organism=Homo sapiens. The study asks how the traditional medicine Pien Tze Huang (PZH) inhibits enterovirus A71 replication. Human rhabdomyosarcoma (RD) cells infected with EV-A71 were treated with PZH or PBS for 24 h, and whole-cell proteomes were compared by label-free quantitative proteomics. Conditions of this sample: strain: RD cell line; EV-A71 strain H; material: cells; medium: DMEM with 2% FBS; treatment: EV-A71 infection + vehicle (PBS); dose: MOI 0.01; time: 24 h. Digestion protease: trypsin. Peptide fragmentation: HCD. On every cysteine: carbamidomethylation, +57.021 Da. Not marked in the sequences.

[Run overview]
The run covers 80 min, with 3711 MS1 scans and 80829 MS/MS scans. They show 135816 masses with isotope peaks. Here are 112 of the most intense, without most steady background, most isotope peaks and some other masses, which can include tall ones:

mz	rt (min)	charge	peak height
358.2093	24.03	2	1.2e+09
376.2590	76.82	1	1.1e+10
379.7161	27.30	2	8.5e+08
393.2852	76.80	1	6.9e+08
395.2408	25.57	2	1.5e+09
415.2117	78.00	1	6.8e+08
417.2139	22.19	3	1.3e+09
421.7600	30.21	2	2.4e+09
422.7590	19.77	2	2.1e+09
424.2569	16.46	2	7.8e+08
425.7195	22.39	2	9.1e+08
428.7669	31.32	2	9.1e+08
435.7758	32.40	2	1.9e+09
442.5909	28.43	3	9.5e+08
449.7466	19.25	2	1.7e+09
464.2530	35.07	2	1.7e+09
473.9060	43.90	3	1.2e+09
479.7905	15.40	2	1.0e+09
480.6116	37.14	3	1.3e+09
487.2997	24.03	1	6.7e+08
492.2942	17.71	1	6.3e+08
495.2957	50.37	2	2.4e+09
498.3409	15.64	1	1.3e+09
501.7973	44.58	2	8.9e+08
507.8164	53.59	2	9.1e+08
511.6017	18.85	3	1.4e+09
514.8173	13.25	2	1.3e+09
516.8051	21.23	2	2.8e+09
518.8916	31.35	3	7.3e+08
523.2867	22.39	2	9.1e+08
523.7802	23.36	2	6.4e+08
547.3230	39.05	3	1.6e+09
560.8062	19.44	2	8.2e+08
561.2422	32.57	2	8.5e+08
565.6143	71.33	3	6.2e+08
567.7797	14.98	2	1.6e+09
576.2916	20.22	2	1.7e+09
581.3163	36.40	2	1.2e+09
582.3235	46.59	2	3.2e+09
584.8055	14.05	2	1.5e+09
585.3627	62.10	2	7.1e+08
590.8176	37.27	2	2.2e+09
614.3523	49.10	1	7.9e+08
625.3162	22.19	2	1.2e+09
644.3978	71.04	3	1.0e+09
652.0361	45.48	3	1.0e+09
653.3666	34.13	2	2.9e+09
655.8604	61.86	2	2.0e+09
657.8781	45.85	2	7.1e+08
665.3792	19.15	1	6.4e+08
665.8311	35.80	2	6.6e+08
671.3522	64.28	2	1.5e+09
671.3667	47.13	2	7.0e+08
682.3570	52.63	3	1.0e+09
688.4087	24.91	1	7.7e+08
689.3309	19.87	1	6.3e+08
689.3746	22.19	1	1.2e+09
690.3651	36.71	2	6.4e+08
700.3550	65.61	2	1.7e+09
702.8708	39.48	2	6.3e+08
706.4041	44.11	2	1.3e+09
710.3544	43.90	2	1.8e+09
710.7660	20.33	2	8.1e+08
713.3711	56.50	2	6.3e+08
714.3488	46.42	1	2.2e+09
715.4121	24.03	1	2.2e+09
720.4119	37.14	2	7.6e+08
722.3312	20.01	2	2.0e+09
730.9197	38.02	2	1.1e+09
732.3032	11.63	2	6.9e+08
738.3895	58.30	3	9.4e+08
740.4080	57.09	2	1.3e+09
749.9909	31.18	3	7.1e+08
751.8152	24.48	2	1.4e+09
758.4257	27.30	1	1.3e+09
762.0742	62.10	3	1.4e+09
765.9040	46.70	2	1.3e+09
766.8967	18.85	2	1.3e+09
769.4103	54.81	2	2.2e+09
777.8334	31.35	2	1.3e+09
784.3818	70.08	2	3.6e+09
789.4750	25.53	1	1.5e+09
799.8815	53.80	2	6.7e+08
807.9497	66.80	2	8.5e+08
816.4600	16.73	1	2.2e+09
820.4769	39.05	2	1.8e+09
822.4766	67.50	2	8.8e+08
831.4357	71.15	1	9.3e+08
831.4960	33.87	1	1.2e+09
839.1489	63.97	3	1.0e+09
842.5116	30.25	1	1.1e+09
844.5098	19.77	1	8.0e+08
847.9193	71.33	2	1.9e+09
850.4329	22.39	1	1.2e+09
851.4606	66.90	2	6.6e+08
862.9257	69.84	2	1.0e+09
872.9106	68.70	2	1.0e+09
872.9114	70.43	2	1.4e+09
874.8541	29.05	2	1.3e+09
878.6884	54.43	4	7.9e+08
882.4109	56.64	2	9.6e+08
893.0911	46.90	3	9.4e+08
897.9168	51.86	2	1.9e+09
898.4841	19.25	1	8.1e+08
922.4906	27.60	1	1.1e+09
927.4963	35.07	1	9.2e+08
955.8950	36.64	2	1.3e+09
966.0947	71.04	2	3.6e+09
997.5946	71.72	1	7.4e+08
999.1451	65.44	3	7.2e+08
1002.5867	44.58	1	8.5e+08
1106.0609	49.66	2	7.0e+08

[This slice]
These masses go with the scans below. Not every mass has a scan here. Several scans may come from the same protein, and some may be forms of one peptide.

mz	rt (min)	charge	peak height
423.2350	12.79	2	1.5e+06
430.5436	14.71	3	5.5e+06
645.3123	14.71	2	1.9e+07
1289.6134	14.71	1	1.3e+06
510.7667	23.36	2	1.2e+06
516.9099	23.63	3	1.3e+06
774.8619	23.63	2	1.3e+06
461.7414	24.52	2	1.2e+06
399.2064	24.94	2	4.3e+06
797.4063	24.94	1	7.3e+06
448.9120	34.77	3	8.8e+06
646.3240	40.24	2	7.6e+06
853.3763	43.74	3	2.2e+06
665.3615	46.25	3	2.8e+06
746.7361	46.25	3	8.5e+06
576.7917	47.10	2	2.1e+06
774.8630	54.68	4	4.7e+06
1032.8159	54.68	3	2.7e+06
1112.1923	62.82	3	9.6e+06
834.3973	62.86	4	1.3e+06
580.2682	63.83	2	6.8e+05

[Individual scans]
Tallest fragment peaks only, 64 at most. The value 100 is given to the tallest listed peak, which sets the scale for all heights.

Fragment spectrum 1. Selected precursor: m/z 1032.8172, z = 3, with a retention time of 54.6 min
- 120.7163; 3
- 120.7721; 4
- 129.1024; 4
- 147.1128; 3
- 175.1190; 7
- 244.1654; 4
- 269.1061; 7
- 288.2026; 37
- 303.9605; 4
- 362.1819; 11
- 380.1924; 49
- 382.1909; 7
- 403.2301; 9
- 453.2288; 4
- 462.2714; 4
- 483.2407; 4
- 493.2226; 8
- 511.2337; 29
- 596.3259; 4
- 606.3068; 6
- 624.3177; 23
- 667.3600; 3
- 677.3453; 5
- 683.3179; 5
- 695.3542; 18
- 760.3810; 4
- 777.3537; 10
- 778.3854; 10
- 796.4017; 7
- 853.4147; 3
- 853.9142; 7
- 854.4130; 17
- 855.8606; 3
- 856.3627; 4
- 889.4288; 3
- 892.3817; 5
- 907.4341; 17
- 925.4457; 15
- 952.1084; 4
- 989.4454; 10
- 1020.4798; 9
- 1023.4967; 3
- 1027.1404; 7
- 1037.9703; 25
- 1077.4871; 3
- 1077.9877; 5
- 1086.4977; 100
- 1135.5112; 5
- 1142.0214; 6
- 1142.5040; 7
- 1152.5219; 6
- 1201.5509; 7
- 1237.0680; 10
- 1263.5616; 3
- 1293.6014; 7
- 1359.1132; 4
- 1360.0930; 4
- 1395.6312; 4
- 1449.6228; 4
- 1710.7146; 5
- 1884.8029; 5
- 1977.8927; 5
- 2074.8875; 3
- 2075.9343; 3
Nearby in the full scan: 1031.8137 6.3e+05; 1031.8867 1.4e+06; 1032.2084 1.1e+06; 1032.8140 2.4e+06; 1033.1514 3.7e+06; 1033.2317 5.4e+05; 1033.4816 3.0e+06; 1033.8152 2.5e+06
Labelled peaks:
* 1086.50 = y18++
* 380.19 = b3
* 288.20 = y2
* 511.23 = b4
* 1037.97 = y17++
* 624.32 = b5
* 695.35 = b6
* 907.43 = b8-H2O
* 925.45 = b8
* 362.18 = b3-H2O
* 1237.07 = y21++
* 777.35 = y6
* 989.45 = y16++
* 778.39 = b7-H2O
* 1020.48 = y8
* 403.23 = y3
* 493.22 = b4-H2O
* 269.11 = int. HM
* 1293.60 = y22++
* 1027.14 = precursor-NH3+++
* 175.12 = y1
* 382.19 = int. LHM
* 796.40 = b7
* 1142.50 = y19-NH3++
* 1201.55 = y20++
* 606.31 = b5-H2O
* 1142.02 = y19-H2O++
* 1077.99 = y18-NH3++
* 677.35 = b6-H2O
* 892.38 = y7
* 1135.51 = y9
* 1710.71 = y13
* 1977.89 = y16
* 483.24 = a4
* 596.33 = a5
* 1359.11 = y23++
* 856.36 = y13++ M+1
* 952.11 = y24+++
* 453.23 = int. HMLA
* 462.27 = int. PPPGI
* 1263.56 = y10
* 1077.49 = y18-H2O++
* 855.86 = y13++
* 667.36 = a6
Hits:
* ELHMLATEPPPGITCWQDKDQMDDLR (confidence 99%)

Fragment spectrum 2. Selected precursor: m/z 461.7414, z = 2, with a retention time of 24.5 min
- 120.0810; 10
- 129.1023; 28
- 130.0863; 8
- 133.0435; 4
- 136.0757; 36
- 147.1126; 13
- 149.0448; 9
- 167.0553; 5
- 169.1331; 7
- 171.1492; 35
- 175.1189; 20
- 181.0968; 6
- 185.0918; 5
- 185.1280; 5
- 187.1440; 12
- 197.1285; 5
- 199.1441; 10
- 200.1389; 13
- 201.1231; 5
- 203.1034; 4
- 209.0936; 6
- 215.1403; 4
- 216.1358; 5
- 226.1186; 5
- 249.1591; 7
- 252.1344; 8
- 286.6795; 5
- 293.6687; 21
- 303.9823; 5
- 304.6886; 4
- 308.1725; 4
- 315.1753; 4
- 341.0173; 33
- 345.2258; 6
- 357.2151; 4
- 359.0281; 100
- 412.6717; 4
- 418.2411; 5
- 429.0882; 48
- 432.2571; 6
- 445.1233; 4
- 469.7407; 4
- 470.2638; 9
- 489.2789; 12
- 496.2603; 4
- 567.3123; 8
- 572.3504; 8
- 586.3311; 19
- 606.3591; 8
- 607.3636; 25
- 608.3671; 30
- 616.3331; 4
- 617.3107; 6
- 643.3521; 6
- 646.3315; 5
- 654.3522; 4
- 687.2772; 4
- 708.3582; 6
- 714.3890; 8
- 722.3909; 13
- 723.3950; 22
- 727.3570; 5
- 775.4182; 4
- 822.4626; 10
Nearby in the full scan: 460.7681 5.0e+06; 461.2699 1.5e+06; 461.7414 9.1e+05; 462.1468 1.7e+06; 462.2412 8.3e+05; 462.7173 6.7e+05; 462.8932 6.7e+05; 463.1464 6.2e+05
Labelled peaks:
* 293.67 = y6++
* 175.12 = y1
* 586.33 = y6
* 489.28 = y5
* 714.39 = y8
* 252.13 = a3
* 209.09 = b2
* 345.23 = y3
* 643.35 = y7
* 432.26 = y4
* 181.10 = a2
Hits:
* (pyro)-QPAGPGSGIR (confidence 99%)

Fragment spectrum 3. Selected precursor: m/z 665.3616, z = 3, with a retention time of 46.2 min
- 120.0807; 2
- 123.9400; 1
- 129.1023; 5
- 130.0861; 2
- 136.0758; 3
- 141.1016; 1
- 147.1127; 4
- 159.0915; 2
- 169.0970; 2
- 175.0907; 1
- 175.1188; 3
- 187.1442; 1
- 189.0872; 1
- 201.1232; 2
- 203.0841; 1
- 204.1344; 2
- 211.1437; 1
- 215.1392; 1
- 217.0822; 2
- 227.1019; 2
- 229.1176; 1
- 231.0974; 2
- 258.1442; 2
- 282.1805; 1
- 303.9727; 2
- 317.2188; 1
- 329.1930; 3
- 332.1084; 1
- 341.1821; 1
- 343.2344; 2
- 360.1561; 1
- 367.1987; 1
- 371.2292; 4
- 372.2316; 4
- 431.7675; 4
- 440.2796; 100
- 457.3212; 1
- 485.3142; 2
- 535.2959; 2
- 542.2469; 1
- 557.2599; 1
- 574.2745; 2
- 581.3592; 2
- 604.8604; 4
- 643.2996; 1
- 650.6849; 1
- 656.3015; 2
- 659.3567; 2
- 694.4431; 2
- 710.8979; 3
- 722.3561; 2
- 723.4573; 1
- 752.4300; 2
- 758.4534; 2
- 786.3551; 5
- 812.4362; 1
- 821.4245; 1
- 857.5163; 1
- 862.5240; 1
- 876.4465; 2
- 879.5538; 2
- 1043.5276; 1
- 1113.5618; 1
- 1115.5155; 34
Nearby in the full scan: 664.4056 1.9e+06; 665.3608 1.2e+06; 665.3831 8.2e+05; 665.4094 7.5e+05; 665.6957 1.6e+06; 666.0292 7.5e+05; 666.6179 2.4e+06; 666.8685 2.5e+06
Labelled peaks:
* 440.28 = y8++
* 1115.52 = b10
* 786.36 = b7
* 431.77 = y8-NH3++
* 604.86 = y11++
* 710.90 = y13++
* 329.19 = y3
* 175.12 = y1
* 217.08 = int. DT
* 201.12 = int. LD-CO
* 169.10 = int. PA
* 574.27 = b5
* 659.36 = precursor-H2O+++
* 879.55 = y8
* 175.09 = a2
* 862.52 = y8-NH3
* 187.14 = int. TL-CO
* 189.09 = int. DT-CO
* 229.12 = int. LD
* 203.08 = b2
* 282.18 = int. PAL
* 215.14 = int. TL
* 542.25 = int. PDTLD
* 141.10 = int. PA-CO
Hits:
* MATNRPDTLDPALLRPGR (confidence 90%)

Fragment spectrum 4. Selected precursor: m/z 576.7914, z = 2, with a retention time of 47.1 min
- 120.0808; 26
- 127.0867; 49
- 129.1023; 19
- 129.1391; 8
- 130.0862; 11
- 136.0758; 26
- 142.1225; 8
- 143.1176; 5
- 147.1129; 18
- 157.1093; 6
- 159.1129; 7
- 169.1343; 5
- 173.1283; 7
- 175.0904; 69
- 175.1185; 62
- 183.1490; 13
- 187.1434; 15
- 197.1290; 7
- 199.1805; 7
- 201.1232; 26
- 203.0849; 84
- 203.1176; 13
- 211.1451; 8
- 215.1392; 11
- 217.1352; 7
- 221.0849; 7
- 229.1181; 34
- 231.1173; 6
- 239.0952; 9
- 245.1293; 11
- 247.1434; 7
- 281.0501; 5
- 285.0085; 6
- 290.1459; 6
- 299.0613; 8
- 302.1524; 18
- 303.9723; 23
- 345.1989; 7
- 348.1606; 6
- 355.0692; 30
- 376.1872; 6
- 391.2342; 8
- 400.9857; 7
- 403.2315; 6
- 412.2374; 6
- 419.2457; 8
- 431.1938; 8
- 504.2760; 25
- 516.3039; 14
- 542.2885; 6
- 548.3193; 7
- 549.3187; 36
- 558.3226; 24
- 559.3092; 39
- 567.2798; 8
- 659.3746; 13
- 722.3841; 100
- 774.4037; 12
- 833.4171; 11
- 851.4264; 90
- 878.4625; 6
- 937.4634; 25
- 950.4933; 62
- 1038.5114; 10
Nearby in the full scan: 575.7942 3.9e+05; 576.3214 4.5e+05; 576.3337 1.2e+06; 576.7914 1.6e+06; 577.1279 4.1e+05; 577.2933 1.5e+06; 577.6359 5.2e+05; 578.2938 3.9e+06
Labelled peaks:
* 722.38 = y6
* 851.43 = y7
* 203.08 = b2
* 175.09 = a2
* 950.49 = y8
* 175.12 = y1
* 229.12 = int. VE
* 120.08 = immonium F
* 201.12 = int. VE-CO
* 504.28 = y4
* 302.15 = b3
* 187.14 = int. TL-CO
* 215.14 = int. TL
* 833.42 = y7-H2O
* 431.19 = b4
* 197.13 = int. TL-H2O
* 231.12 = int. MV
* 290.15 = y2
* 157.11 = y1-H2O
* 403.23 = y3
* 376.19 = int. VEF
Hits:
* AMVEFATLDR (confidence 99%)

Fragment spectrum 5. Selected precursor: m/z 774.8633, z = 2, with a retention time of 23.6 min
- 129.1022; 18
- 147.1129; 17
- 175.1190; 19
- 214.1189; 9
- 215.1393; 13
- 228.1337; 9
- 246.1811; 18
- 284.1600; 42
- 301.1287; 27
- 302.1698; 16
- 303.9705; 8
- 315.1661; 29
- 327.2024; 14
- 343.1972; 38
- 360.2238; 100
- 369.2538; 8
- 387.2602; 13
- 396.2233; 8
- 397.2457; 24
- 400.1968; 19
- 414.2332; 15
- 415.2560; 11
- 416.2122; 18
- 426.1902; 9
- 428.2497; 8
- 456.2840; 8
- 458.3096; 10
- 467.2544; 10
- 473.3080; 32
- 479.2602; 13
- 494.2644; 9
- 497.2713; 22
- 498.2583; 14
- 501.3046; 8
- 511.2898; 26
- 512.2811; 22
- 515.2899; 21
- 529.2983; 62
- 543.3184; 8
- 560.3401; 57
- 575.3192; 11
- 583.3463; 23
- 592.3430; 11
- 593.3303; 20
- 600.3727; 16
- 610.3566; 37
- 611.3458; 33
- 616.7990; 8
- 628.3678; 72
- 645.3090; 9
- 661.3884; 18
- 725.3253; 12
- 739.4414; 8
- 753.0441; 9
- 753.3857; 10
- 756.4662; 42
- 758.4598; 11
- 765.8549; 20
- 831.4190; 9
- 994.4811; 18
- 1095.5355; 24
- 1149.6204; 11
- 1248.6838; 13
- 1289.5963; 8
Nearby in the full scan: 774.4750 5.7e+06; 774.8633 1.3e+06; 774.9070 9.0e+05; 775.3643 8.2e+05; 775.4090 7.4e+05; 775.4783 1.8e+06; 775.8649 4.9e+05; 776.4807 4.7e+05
Labelled peaks:
* 1095.54 = y9
* 765.85 = precursor-H2O++
* 175.12 = y1
* 994.48 = y8
* 416.21 = y7++
* 725.33 = y12++
* 458.31 = y4
* 831.42 = y7
* 645.31 = y11++
* 1289.60 = y11
* 616.80 = y10++
Hits:
* VCGHTYEEDAIVR (confidence 90%)

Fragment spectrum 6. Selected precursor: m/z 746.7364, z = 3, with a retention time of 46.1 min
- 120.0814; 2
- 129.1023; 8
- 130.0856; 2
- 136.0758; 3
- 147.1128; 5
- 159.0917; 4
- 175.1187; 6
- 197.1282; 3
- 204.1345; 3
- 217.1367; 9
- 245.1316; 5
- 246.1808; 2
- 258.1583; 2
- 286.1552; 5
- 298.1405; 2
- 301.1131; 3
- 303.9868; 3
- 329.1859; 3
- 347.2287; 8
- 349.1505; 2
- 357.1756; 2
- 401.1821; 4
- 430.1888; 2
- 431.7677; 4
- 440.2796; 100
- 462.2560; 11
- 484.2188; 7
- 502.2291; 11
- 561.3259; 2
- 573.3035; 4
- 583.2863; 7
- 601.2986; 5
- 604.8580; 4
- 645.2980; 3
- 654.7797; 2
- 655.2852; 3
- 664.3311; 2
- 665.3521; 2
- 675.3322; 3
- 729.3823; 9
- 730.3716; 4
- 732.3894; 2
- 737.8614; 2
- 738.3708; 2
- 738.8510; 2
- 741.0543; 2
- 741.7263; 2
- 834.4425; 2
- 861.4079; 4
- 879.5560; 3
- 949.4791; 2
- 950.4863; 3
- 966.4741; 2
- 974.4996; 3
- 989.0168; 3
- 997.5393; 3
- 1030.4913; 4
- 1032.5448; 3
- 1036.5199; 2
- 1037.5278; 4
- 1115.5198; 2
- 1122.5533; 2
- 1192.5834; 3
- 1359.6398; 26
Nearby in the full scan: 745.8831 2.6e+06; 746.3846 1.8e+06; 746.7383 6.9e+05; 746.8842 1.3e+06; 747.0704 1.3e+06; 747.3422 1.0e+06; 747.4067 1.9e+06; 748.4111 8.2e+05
Against scan 3, this peptide measures about 244.12 Da heavier. The two peak together, so the shorter may have broken off the longer in the ion source. Shared peaks include scan 3's y1, y8, y8++ and y11++. Moved by the same mass: that scan's b7 to 1030.49 (b9 here), b10 to 1359.64 (b12 here).
Labelled peaks:
* 440.28 = y8++
* 1359.64 = b12
* 217.14 = a2
* 175.12 = y1
* 245.13 = b2
* 604.86 = y11++
* 431.77 = y8-NH3++
* 1030.49 = b9
* 879.56 = y8
* 997.54 = y18++
* 1032.54 = b19++
* 989.02 = y18-NH3++
* 741.05 = precursor-NH3+++
Hits:
* MIMATNRPDTLDPALLRPGR (confidence 60%)
Probably mixed in: DGQAM(ox)LWDLNEGK/2 at m/z 746.84, with y1 147.11, y2 204.13, b3 301.11, y6 675.33, y7 861.41, y8 974.50

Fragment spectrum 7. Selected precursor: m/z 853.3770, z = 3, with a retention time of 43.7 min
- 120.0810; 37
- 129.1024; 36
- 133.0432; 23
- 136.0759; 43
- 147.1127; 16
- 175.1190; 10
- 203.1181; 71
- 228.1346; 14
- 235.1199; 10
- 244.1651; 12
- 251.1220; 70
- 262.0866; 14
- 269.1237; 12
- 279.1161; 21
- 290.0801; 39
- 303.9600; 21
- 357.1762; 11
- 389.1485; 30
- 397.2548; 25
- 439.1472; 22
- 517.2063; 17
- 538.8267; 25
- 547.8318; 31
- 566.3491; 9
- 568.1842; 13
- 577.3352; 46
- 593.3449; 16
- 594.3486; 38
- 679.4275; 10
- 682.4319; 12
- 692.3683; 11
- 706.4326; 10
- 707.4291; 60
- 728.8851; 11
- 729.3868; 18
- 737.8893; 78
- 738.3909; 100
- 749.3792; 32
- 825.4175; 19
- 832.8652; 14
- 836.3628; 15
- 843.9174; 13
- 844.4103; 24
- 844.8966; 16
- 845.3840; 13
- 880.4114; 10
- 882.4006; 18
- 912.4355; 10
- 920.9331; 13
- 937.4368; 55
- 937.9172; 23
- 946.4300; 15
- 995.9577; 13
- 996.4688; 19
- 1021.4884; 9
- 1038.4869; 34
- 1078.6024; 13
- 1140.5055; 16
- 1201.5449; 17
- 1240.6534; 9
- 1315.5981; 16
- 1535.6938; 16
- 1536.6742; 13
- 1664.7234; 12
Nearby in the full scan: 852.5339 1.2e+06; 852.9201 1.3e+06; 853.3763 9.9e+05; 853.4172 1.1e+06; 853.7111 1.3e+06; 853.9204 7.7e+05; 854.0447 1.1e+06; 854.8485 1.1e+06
Labelled peaks:
* 251.12 = a2
* 937.44 = y9
* 577.34 = y5
* 136.08 = immonium Y
* 120.08 = immonium F
* 129.10 = y1-H2O
* 1038.49 = y10
* 749.38 = y7
* 389.15 = int. CEV
* 937.92 = y17-NH3++
* 133.04 = immonium C(cam)
* 439.15 = b3
* 279.12 = b2
* 882.40 = y16++
* 1201.54 = y11
* 517.21 = int. CEVQ
* 1140.51 = y20++
* 1315.60 = y12
* 1535.69 = y14
* 147.11 = y1
* 946.43 = y17++
* 832.87 = y15++
* 995.96 = y18++
* 568.18 = b4
* 1664.72 = y15
* 357.18 = int. EVQ
* 880.41 = y8
Hits:
* FMCEVQVEGYNYTGMGN(deam)STNKK (confidence 95%)

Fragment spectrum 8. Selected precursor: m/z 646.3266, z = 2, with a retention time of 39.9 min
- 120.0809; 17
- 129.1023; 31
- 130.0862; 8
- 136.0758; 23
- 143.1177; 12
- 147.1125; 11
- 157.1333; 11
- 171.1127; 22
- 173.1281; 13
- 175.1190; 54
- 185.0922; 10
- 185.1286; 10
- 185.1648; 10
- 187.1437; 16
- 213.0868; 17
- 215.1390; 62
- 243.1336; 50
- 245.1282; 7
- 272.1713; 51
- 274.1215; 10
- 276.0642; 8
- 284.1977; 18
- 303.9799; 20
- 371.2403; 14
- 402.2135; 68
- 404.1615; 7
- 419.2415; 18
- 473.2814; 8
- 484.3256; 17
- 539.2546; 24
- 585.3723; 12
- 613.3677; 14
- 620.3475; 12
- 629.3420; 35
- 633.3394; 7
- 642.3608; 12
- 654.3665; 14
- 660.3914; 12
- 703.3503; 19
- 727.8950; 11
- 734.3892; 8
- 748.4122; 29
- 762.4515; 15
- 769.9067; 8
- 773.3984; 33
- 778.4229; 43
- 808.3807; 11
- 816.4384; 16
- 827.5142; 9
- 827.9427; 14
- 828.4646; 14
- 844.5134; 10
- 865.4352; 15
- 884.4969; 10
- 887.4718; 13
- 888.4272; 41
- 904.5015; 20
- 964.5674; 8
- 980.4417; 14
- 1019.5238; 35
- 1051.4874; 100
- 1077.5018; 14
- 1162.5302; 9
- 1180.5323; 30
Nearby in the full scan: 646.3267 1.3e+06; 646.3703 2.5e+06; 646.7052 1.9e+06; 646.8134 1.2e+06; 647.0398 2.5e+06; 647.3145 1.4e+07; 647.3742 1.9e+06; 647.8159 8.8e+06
Labelled peaks:
* 215.14 = b2
* 129.10 = y1-H2O
* 539.25 = y9++
* 284.20 = a3
* 187.14 = a2
* 865.44 = y7
* 1077.50 = y9
* 980.44 = y8
* 147.11 = y1
* 734.39 = y6
* 130.09 = y1-NH3
* 633.34 = y5
Hits:
* ITPDMTLQNMK (confidence 99%)
Probably mixed in: IEYDCELVPR/2 at m/z 647.31, with y1 175.12, b2 243.13, y2 272.17, y3 371.24, y4 484.33, y5 613.37, y6 773.40, y7 888.43, y8 1051.49, y9 1180.53

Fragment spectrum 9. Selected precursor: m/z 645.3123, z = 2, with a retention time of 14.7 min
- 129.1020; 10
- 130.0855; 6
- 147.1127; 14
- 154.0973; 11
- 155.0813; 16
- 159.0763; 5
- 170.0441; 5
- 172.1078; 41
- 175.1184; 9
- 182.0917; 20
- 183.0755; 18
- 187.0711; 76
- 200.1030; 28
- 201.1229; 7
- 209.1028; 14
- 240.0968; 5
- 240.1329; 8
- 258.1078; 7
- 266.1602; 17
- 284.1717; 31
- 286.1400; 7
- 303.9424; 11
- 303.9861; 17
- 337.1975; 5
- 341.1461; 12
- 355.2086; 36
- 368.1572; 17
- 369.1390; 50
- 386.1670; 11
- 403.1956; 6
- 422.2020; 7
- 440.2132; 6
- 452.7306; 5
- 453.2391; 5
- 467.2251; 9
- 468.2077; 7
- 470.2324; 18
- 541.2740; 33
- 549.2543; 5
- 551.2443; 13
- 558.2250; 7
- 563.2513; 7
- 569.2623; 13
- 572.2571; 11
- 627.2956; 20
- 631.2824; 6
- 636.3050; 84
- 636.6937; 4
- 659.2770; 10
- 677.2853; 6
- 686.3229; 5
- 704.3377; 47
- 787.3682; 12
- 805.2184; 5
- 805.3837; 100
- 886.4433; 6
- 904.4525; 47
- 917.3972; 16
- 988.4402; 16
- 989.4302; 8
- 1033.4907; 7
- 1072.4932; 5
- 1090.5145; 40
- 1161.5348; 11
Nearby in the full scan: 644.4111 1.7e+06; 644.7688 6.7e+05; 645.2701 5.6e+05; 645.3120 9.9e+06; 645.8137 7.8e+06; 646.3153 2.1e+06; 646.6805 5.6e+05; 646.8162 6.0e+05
Labelled peaks:
* 805.38 = y7
* 636.31 = precursor-H2O++
* 187.07 = int. GE
* 369.14 = b4-NH3
* 904.45 = y8
* 704.34 = y6
* 172.11 = a2
* 1090.51 = y10
* 355.21 = y3
* 541.27 = y5
* 284.17 = y2
* 200.10 = b2
* 182.09 = b2-H2O
* 470.23 = y4
* 183.08 = b2-NH3
* 266.16 = y2-H2O
* 368.16 = b4-H2O
* 988.44 = b10-H2O
* 917.40 = b9-H2O
* 147.11 = y1
* 209.10 = int. AH
* 569.26 = b6-NH3
* 787.37 = y7-H2O
* 572.26 = b11++
* 386.17 = b4
* 129.10 = y1-H2O
* 467.23 = b5-H2O
* 989.43 = b10-NH3
* 201.12 = int. VT
* 258.11 = int. AGE
* 563.25 = b11-H2O++
* 286.14 = int. GEV
* 1033.49 = y9
* 468.21 = b5-NH3
* 886.44 = y8-H2O
* 403.20 = y7++
* 130.09 = y1-NH3
* 240.10 = b3-NH3
* 159.08 = int. GE-CO
* 686.32 = y6-H2O
* 452.73 = y8++
* 337.20 = y3-H2O
Hits:
* QAGEVTYADAHK (confidence 99%)

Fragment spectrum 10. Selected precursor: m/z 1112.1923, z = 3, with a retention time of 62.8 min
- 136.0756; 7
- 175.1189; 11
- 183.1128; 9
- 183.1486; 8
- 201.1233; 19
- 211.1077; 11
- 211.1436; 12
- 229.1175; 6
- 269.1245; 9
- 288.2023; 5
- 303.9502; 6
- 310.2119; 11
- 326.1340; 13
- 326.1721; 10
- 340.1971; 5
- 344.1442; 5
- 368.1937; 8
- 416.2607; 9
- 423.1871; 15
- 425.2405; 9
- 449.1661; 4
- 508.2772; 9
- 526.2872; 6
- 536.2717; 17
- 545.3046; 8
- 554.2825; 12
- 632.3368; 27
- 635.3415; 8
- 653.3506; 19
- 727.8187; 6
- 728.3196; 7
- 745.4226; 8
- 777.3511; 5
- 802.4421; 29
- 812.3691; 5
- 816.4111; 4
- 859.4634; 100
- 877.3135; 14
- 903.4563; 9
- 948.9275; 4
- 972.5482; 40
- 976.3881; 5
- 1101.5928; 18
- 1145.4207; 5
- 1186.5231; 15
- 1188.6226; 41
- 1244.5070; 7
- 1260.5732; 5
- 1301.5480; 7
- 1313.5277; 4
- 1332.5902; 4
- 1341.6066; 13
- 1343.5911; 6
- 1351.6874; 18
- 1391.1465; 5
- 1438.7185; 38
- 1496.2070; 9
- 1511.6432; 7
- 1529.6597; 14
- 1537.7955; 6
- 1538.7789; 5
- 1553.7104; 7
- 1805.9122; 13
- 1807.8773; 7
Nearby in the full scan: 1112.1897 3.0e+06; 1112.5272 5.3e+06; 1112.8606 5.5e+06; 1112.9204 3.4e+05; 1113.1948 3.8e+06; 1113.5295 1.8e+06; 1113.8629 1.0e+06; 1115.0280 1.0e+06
Labelled peaks:
* 859.46 = y8
* 1188.62 = y11
* 972.55 = y9
* 1438.72 = y13
* 802.44 = y7
* 632.34 = y5
* 201.12 = a2
* 653.35 = b6
* 1351.69 = y12
* 1101.59 = y10
* 536.27 = b5-H2O
* 423.19 = b4-H2O
* 1529.66 = b13
* 1805.91 = y17
* 326.13 = b3-H2O
* 1341.61 = y24++
* 554.28 = b5
* 211.14 = int. PL
* 211.11 = b2-H2O
* 175.12 = y1
* 310.21 = int. PLV
* 326.17 = int. DPL
* 903.46 = y17++
* 269.12 = int. PGN
* 416.26 = y3
* 1496.21 = y27++
* 425.24 = int. VDPL
* 745.42 = y6
* 545.30 = y4
* 183.15 = int. PL-CO
* 635.34 = b6-H2O
* 368.19 = int. PGNV
* 136.08 = immonium Y
* 1553.71 = y28++
* 1511.64 = b13-H2O
* 526.29 = a5
* 1343.59 = b25-NH3++
* 229.12 = b2
* 1537.80 = y14
* 344.14 = b3
* 1391.15 = y25++
* 288.20 = y2
* 816.41 = b7
* 948.93 = b17++
Hits:
* EVDPLVYNMSHEDPGNVSYSEIGGLSEQIR (confidence 99%)

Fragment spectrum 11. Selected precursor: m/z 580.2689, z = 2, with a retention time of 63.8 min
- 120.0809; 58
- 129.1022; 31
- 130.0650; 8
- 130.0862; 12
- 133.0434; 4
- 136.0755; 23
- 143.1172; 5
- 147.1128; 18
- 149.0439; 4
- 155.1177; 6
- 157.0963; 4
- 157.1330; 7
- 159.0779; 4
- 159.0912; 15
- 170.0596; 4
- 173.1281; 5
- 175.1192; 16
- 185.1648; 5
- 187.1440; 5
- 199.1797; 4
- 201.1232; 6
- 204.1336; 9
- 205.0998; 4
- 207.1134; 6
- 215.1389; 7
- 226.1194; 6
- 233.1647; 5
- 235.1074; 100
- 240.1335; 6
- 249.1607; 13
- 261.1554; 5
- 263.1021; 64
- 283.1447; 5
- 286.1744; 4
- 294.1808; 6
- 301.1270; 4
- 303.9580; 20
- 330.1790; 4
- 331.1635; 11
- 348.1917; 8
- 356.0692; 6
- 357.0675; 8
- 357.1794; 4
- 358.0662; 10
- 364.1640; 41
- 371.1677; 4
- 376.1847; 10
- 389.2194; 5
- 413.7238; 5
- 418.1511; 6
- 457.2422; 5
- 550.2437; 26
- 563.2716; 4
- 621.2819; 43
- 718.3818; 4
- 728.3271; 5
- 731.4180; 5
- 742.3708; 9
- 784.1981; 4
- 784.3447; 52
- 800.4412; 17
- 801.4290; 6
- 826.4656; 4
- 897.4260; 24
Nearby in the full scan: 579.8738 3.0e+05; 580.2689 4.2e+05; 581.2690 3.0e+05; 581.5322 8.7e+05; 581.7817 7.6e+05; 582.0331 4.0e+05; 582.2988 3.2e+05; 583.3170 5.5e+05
Labelled peaks:
* 235.11 = a2
* 263.10 = b2
* 120.08 = immonium F
* 784.34 = y6
* 621.28 = y5
* 364.16 = y3
* 129.10 = y1-H2O
* 550.24 = y4
* 897.43 = y7
* 136.08 = immonium Y
* 147.11 = y1
* 159.09 = immonium W
* 130.09 = y1-NH3
* 376.18 = b3
* 204.13 = y2
* 348.19 = a3
* 418.15 = int. AWC
* 133.04 = immonium C(cam)
Hits:
* N(deam)FLYAWCGK (confidence 98%)

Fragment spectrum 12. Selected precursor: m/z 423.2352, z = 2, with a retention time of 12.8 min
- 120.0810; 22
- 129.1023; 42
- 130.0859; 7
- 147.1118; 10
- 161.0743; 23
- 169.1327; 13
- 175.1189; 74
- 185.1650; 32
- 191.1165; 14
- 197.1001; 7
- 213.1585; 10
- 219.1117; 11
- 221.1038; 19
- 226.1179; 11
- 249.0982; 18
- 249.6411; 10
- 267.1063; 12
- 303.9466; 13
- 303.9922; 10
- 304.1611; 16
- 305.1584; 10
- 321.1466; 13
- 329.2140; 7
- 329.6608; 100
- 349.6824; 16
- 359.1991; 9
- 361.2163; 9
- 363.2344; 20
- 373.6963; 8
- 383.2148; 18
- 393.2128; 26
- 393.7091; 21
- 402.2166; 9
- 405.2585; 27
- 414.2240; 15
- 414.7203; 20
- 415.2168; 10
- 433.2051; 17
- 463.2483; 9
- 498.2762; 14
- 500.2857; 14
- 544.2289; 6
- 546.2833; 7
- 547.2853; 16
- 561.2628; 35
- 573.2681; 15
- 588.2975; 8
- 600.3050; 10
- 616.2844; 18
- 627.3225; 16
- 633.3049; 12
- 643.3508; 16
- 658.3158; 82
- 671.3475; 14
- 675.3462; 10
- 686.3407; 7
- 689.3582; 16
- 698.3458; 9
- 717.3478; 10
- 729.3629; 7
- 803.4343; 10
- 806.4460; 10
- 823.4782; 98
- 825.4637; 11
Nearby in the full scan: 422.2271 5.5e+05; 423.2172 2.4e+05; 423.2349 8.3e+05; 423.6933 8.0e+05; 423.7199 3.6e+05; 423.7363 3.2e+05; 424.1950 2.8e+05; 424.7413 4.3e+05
Labelled peaks:
* 175.12 = y1
* 185.17 = a2
* 414.72 = precursor-NH3++
* 616.28 = y5-NH3
* 383.21 = y3
* 643.35 = a6
* 414.22 = precursor-H2O++
* 671.35 = b6
* 633.30 = y5
* 213.16 = b2
* 600.31 = b5
* 463.25 = b4
* 373.70 = y6++
* 729.36 = y6-NH3
Hits:
* VIVEHAR + a sodium ion in place of a proton (+21.982 Da) (site open) (confidence 90%)

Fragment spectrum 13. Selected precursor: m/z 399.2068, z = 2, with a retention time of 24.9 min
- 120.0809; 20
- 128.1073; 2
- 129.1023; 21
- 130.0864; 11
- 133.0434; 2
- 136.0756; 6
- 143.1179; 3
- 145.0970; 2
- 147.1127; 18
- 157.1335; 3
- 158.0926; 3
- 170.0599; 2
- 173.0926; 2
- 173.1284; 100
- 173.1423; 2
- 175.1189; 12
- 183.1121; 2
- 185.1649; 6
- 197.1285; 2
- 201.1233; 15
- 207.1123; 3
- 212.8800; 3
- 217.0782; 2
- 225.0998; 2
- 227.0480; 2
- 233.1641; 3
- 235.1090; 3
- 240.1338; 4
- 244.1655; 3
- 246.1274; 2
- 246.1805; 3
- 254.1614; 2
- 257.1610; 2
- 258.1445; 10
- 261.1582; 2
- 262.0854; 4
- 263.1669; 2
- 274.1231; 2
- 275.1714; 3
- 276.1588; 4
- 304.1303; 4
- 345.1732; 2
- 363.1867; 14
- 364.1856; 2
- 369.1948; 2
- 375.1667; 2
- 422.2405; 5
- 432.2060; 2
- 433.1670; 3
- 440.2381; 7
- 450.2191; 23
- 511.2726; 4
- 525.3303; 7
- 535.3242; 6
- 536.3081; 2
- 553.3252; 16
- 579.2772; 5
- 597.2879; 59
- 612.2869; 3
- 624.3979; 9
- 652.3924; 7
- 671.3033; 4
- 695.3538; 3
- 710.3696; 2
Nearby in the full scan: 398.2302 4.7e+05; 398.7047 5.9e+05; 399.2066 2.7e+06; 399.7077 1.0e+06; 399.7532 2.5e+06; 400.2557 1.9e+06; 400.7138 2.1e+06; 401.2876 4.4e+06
Labelled peaks:
* 173.13 = a2
* 597.29 = y5
* 450.22 = y4
* 129.10 = y1-H2O
* 120.08 = immonium F
* 147.11 = y1
* 201.12 = b2
* 363.19 = y3
* 130.09 = y1-NH3
* 258.14 = y2-H2O
* 579.28 = y5-H2O
* 276.16 = y2
* 233.16 = int. IF-CO
* 207.11 = int. FS-CO
* 235.11 = int. FS
* 261.16 = int. IF
* 432.21 = y4-H2O
* 710.37 = y6
* 345.17 = y3-H2O
* 183.11 = b2-H2O
Hits:
* SIFSSEK (confidence 99%)

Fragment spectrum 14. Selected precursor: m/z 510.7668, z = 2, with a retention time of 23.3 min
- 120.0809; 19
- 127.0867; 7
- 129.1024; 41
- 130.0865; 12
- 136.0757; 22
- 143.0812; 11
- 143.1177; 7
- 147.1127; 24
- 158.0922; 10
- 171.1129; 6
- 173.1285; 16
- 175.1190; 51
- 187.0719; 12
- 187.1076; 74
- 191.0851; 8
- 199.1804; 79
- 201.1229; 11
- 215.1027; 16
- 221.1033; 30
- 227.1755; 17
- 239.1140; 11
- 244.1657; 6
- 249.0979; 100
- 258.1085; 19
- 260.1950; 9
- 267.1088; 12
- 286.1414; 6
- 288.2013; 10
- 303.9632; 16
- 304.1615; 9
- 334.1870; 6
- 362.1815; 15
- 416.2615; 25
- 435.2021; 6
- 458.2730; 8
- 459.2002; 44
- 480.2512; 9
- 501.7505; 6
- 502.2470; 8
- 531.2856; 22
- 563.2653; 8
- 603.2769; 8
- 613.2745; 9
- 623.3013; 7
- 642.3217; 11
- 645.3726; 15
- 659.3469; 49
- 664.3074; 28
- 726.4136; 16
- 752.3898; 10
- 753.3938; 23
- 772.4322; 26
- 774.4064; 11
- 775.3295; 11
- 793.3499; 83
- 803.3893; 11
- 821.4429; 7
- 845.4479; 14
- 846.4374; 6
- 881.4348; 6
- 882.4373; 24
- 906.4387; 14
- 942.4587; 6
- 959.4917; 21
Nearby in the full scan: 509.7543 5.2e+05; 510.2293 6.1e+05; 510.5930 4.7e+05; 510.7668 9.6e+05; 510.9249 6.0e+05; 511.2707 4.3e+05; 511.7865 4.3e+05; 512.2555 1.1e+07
Labelled peaks:
* 249.10 = b2
* 175.12 = y1
* 659.35 = y6
* 221.10 = a2
* 772.43 = y7
* 416.26 = y4
* 531.29 = y5
* 362.18 = b3
* 642.32 = y6-NH3
* 158.09 = y1-NH3
* 288.20 = y2
* 502.25 = precursor-NH3++
* 334.19 = a3
Hits:
* (pyro)-QHIQDGALR (confidence 99%)

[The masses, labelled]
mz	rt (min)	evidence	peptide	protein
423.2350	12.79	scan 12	VIVEHAR with a sodium ion in place of a proton (+21.982 Da); the site is not settled	SRSF6 (or a close relative)
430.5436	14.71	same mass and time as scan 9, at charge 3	QAGEVTYADAHK	SRSF6 (or a close relative)
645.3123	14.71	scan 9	QAGEVTYADAHK	SRSF6 (or a close relative)
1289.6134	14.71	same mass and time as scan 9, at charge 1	QAGEVTYADAHK	SRSF6 (or a close relative)
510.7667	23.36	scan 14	(pyro)-QHIQDGALR	MOGS
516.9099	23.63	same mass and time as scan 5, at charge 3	VCGHTYEEDAIVR	NSMCE2
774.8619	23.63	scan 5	VCGHTYEEDAIVR	NSMCE2
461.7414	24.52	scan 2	(pyro)-QPAGPGSGIR	SUMF2
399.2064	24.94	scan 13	SIFSSEK	RANBP2
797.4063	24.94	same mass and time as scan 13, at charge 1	SIFSSEK	RANBP2
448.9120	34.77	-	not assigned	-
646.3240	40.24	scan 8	ITPDMTLQNMK	RANBP2
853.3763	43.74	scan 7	FMCEVQVEGYNYTGMGN(deam)STNKK	DHX9
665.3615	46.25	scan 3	MATNRPDTLDPALLRPGR	PSMC6
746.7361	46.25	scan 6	MIMATNRPDTLDPALLRPGR (uncertain)	PSMC6, if the peptide is right
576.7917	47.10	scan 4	AMVEFATLDR	NSMCE2
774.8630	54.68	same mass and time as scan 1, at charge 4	ELHMLATEPPPGITCWQDKDQMDDLR	UBE2T
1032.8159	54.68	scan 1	ELHMLATEPPPGITCWQDKDQMDDLR	UBE2T
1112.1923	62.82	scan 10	EVDPLVYNMSHEDPGNVSYSEIGGLSEQIR	PSMC6
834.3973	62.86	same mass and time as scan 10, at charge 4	EVDPLVYNMSHEDPGNVSYSEIGGLSEQIR	PSMC6
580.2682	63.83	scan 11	N(deam)FLYAWCGK	DHX9

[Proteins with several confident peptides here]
- Scans 3 and 10: 2 peptides of 26S proteasome regulatory subunit 10B (PSMC6, P62333). These scans cover residues 114-143 and 277-294 of its 389 residues. Scan 6 may belong here too.
- Scans 4 and 5: 2 peptides of E3 SUMO-protein ligase NSE2 (NSMCE2, Q96MF7). These scans cover residues 64-73 and 184-196 of its 247 residues.
- Scans 7 and 11: 2 peptides of ATP-dependent RNA helicase A (DHX9, Q08211). These scans cover residues 6-14 and 34-55 of its 1270 residues.
- Scans 8 and 13: 2 peptides of E3 SUMO-protein ligase RanBP2 (RANBP2, P49792). These scans cover residues 2386-2396 and 2523-2529 of its 3224 residues.
- Scans 9 and 12: 2 peptides of Serine/arginine-rich splicing factor 6 (SRSF6, Q13247). These scans cover residues 65-71 and 132-143 of its 344 residues. Each could also come from a close relative.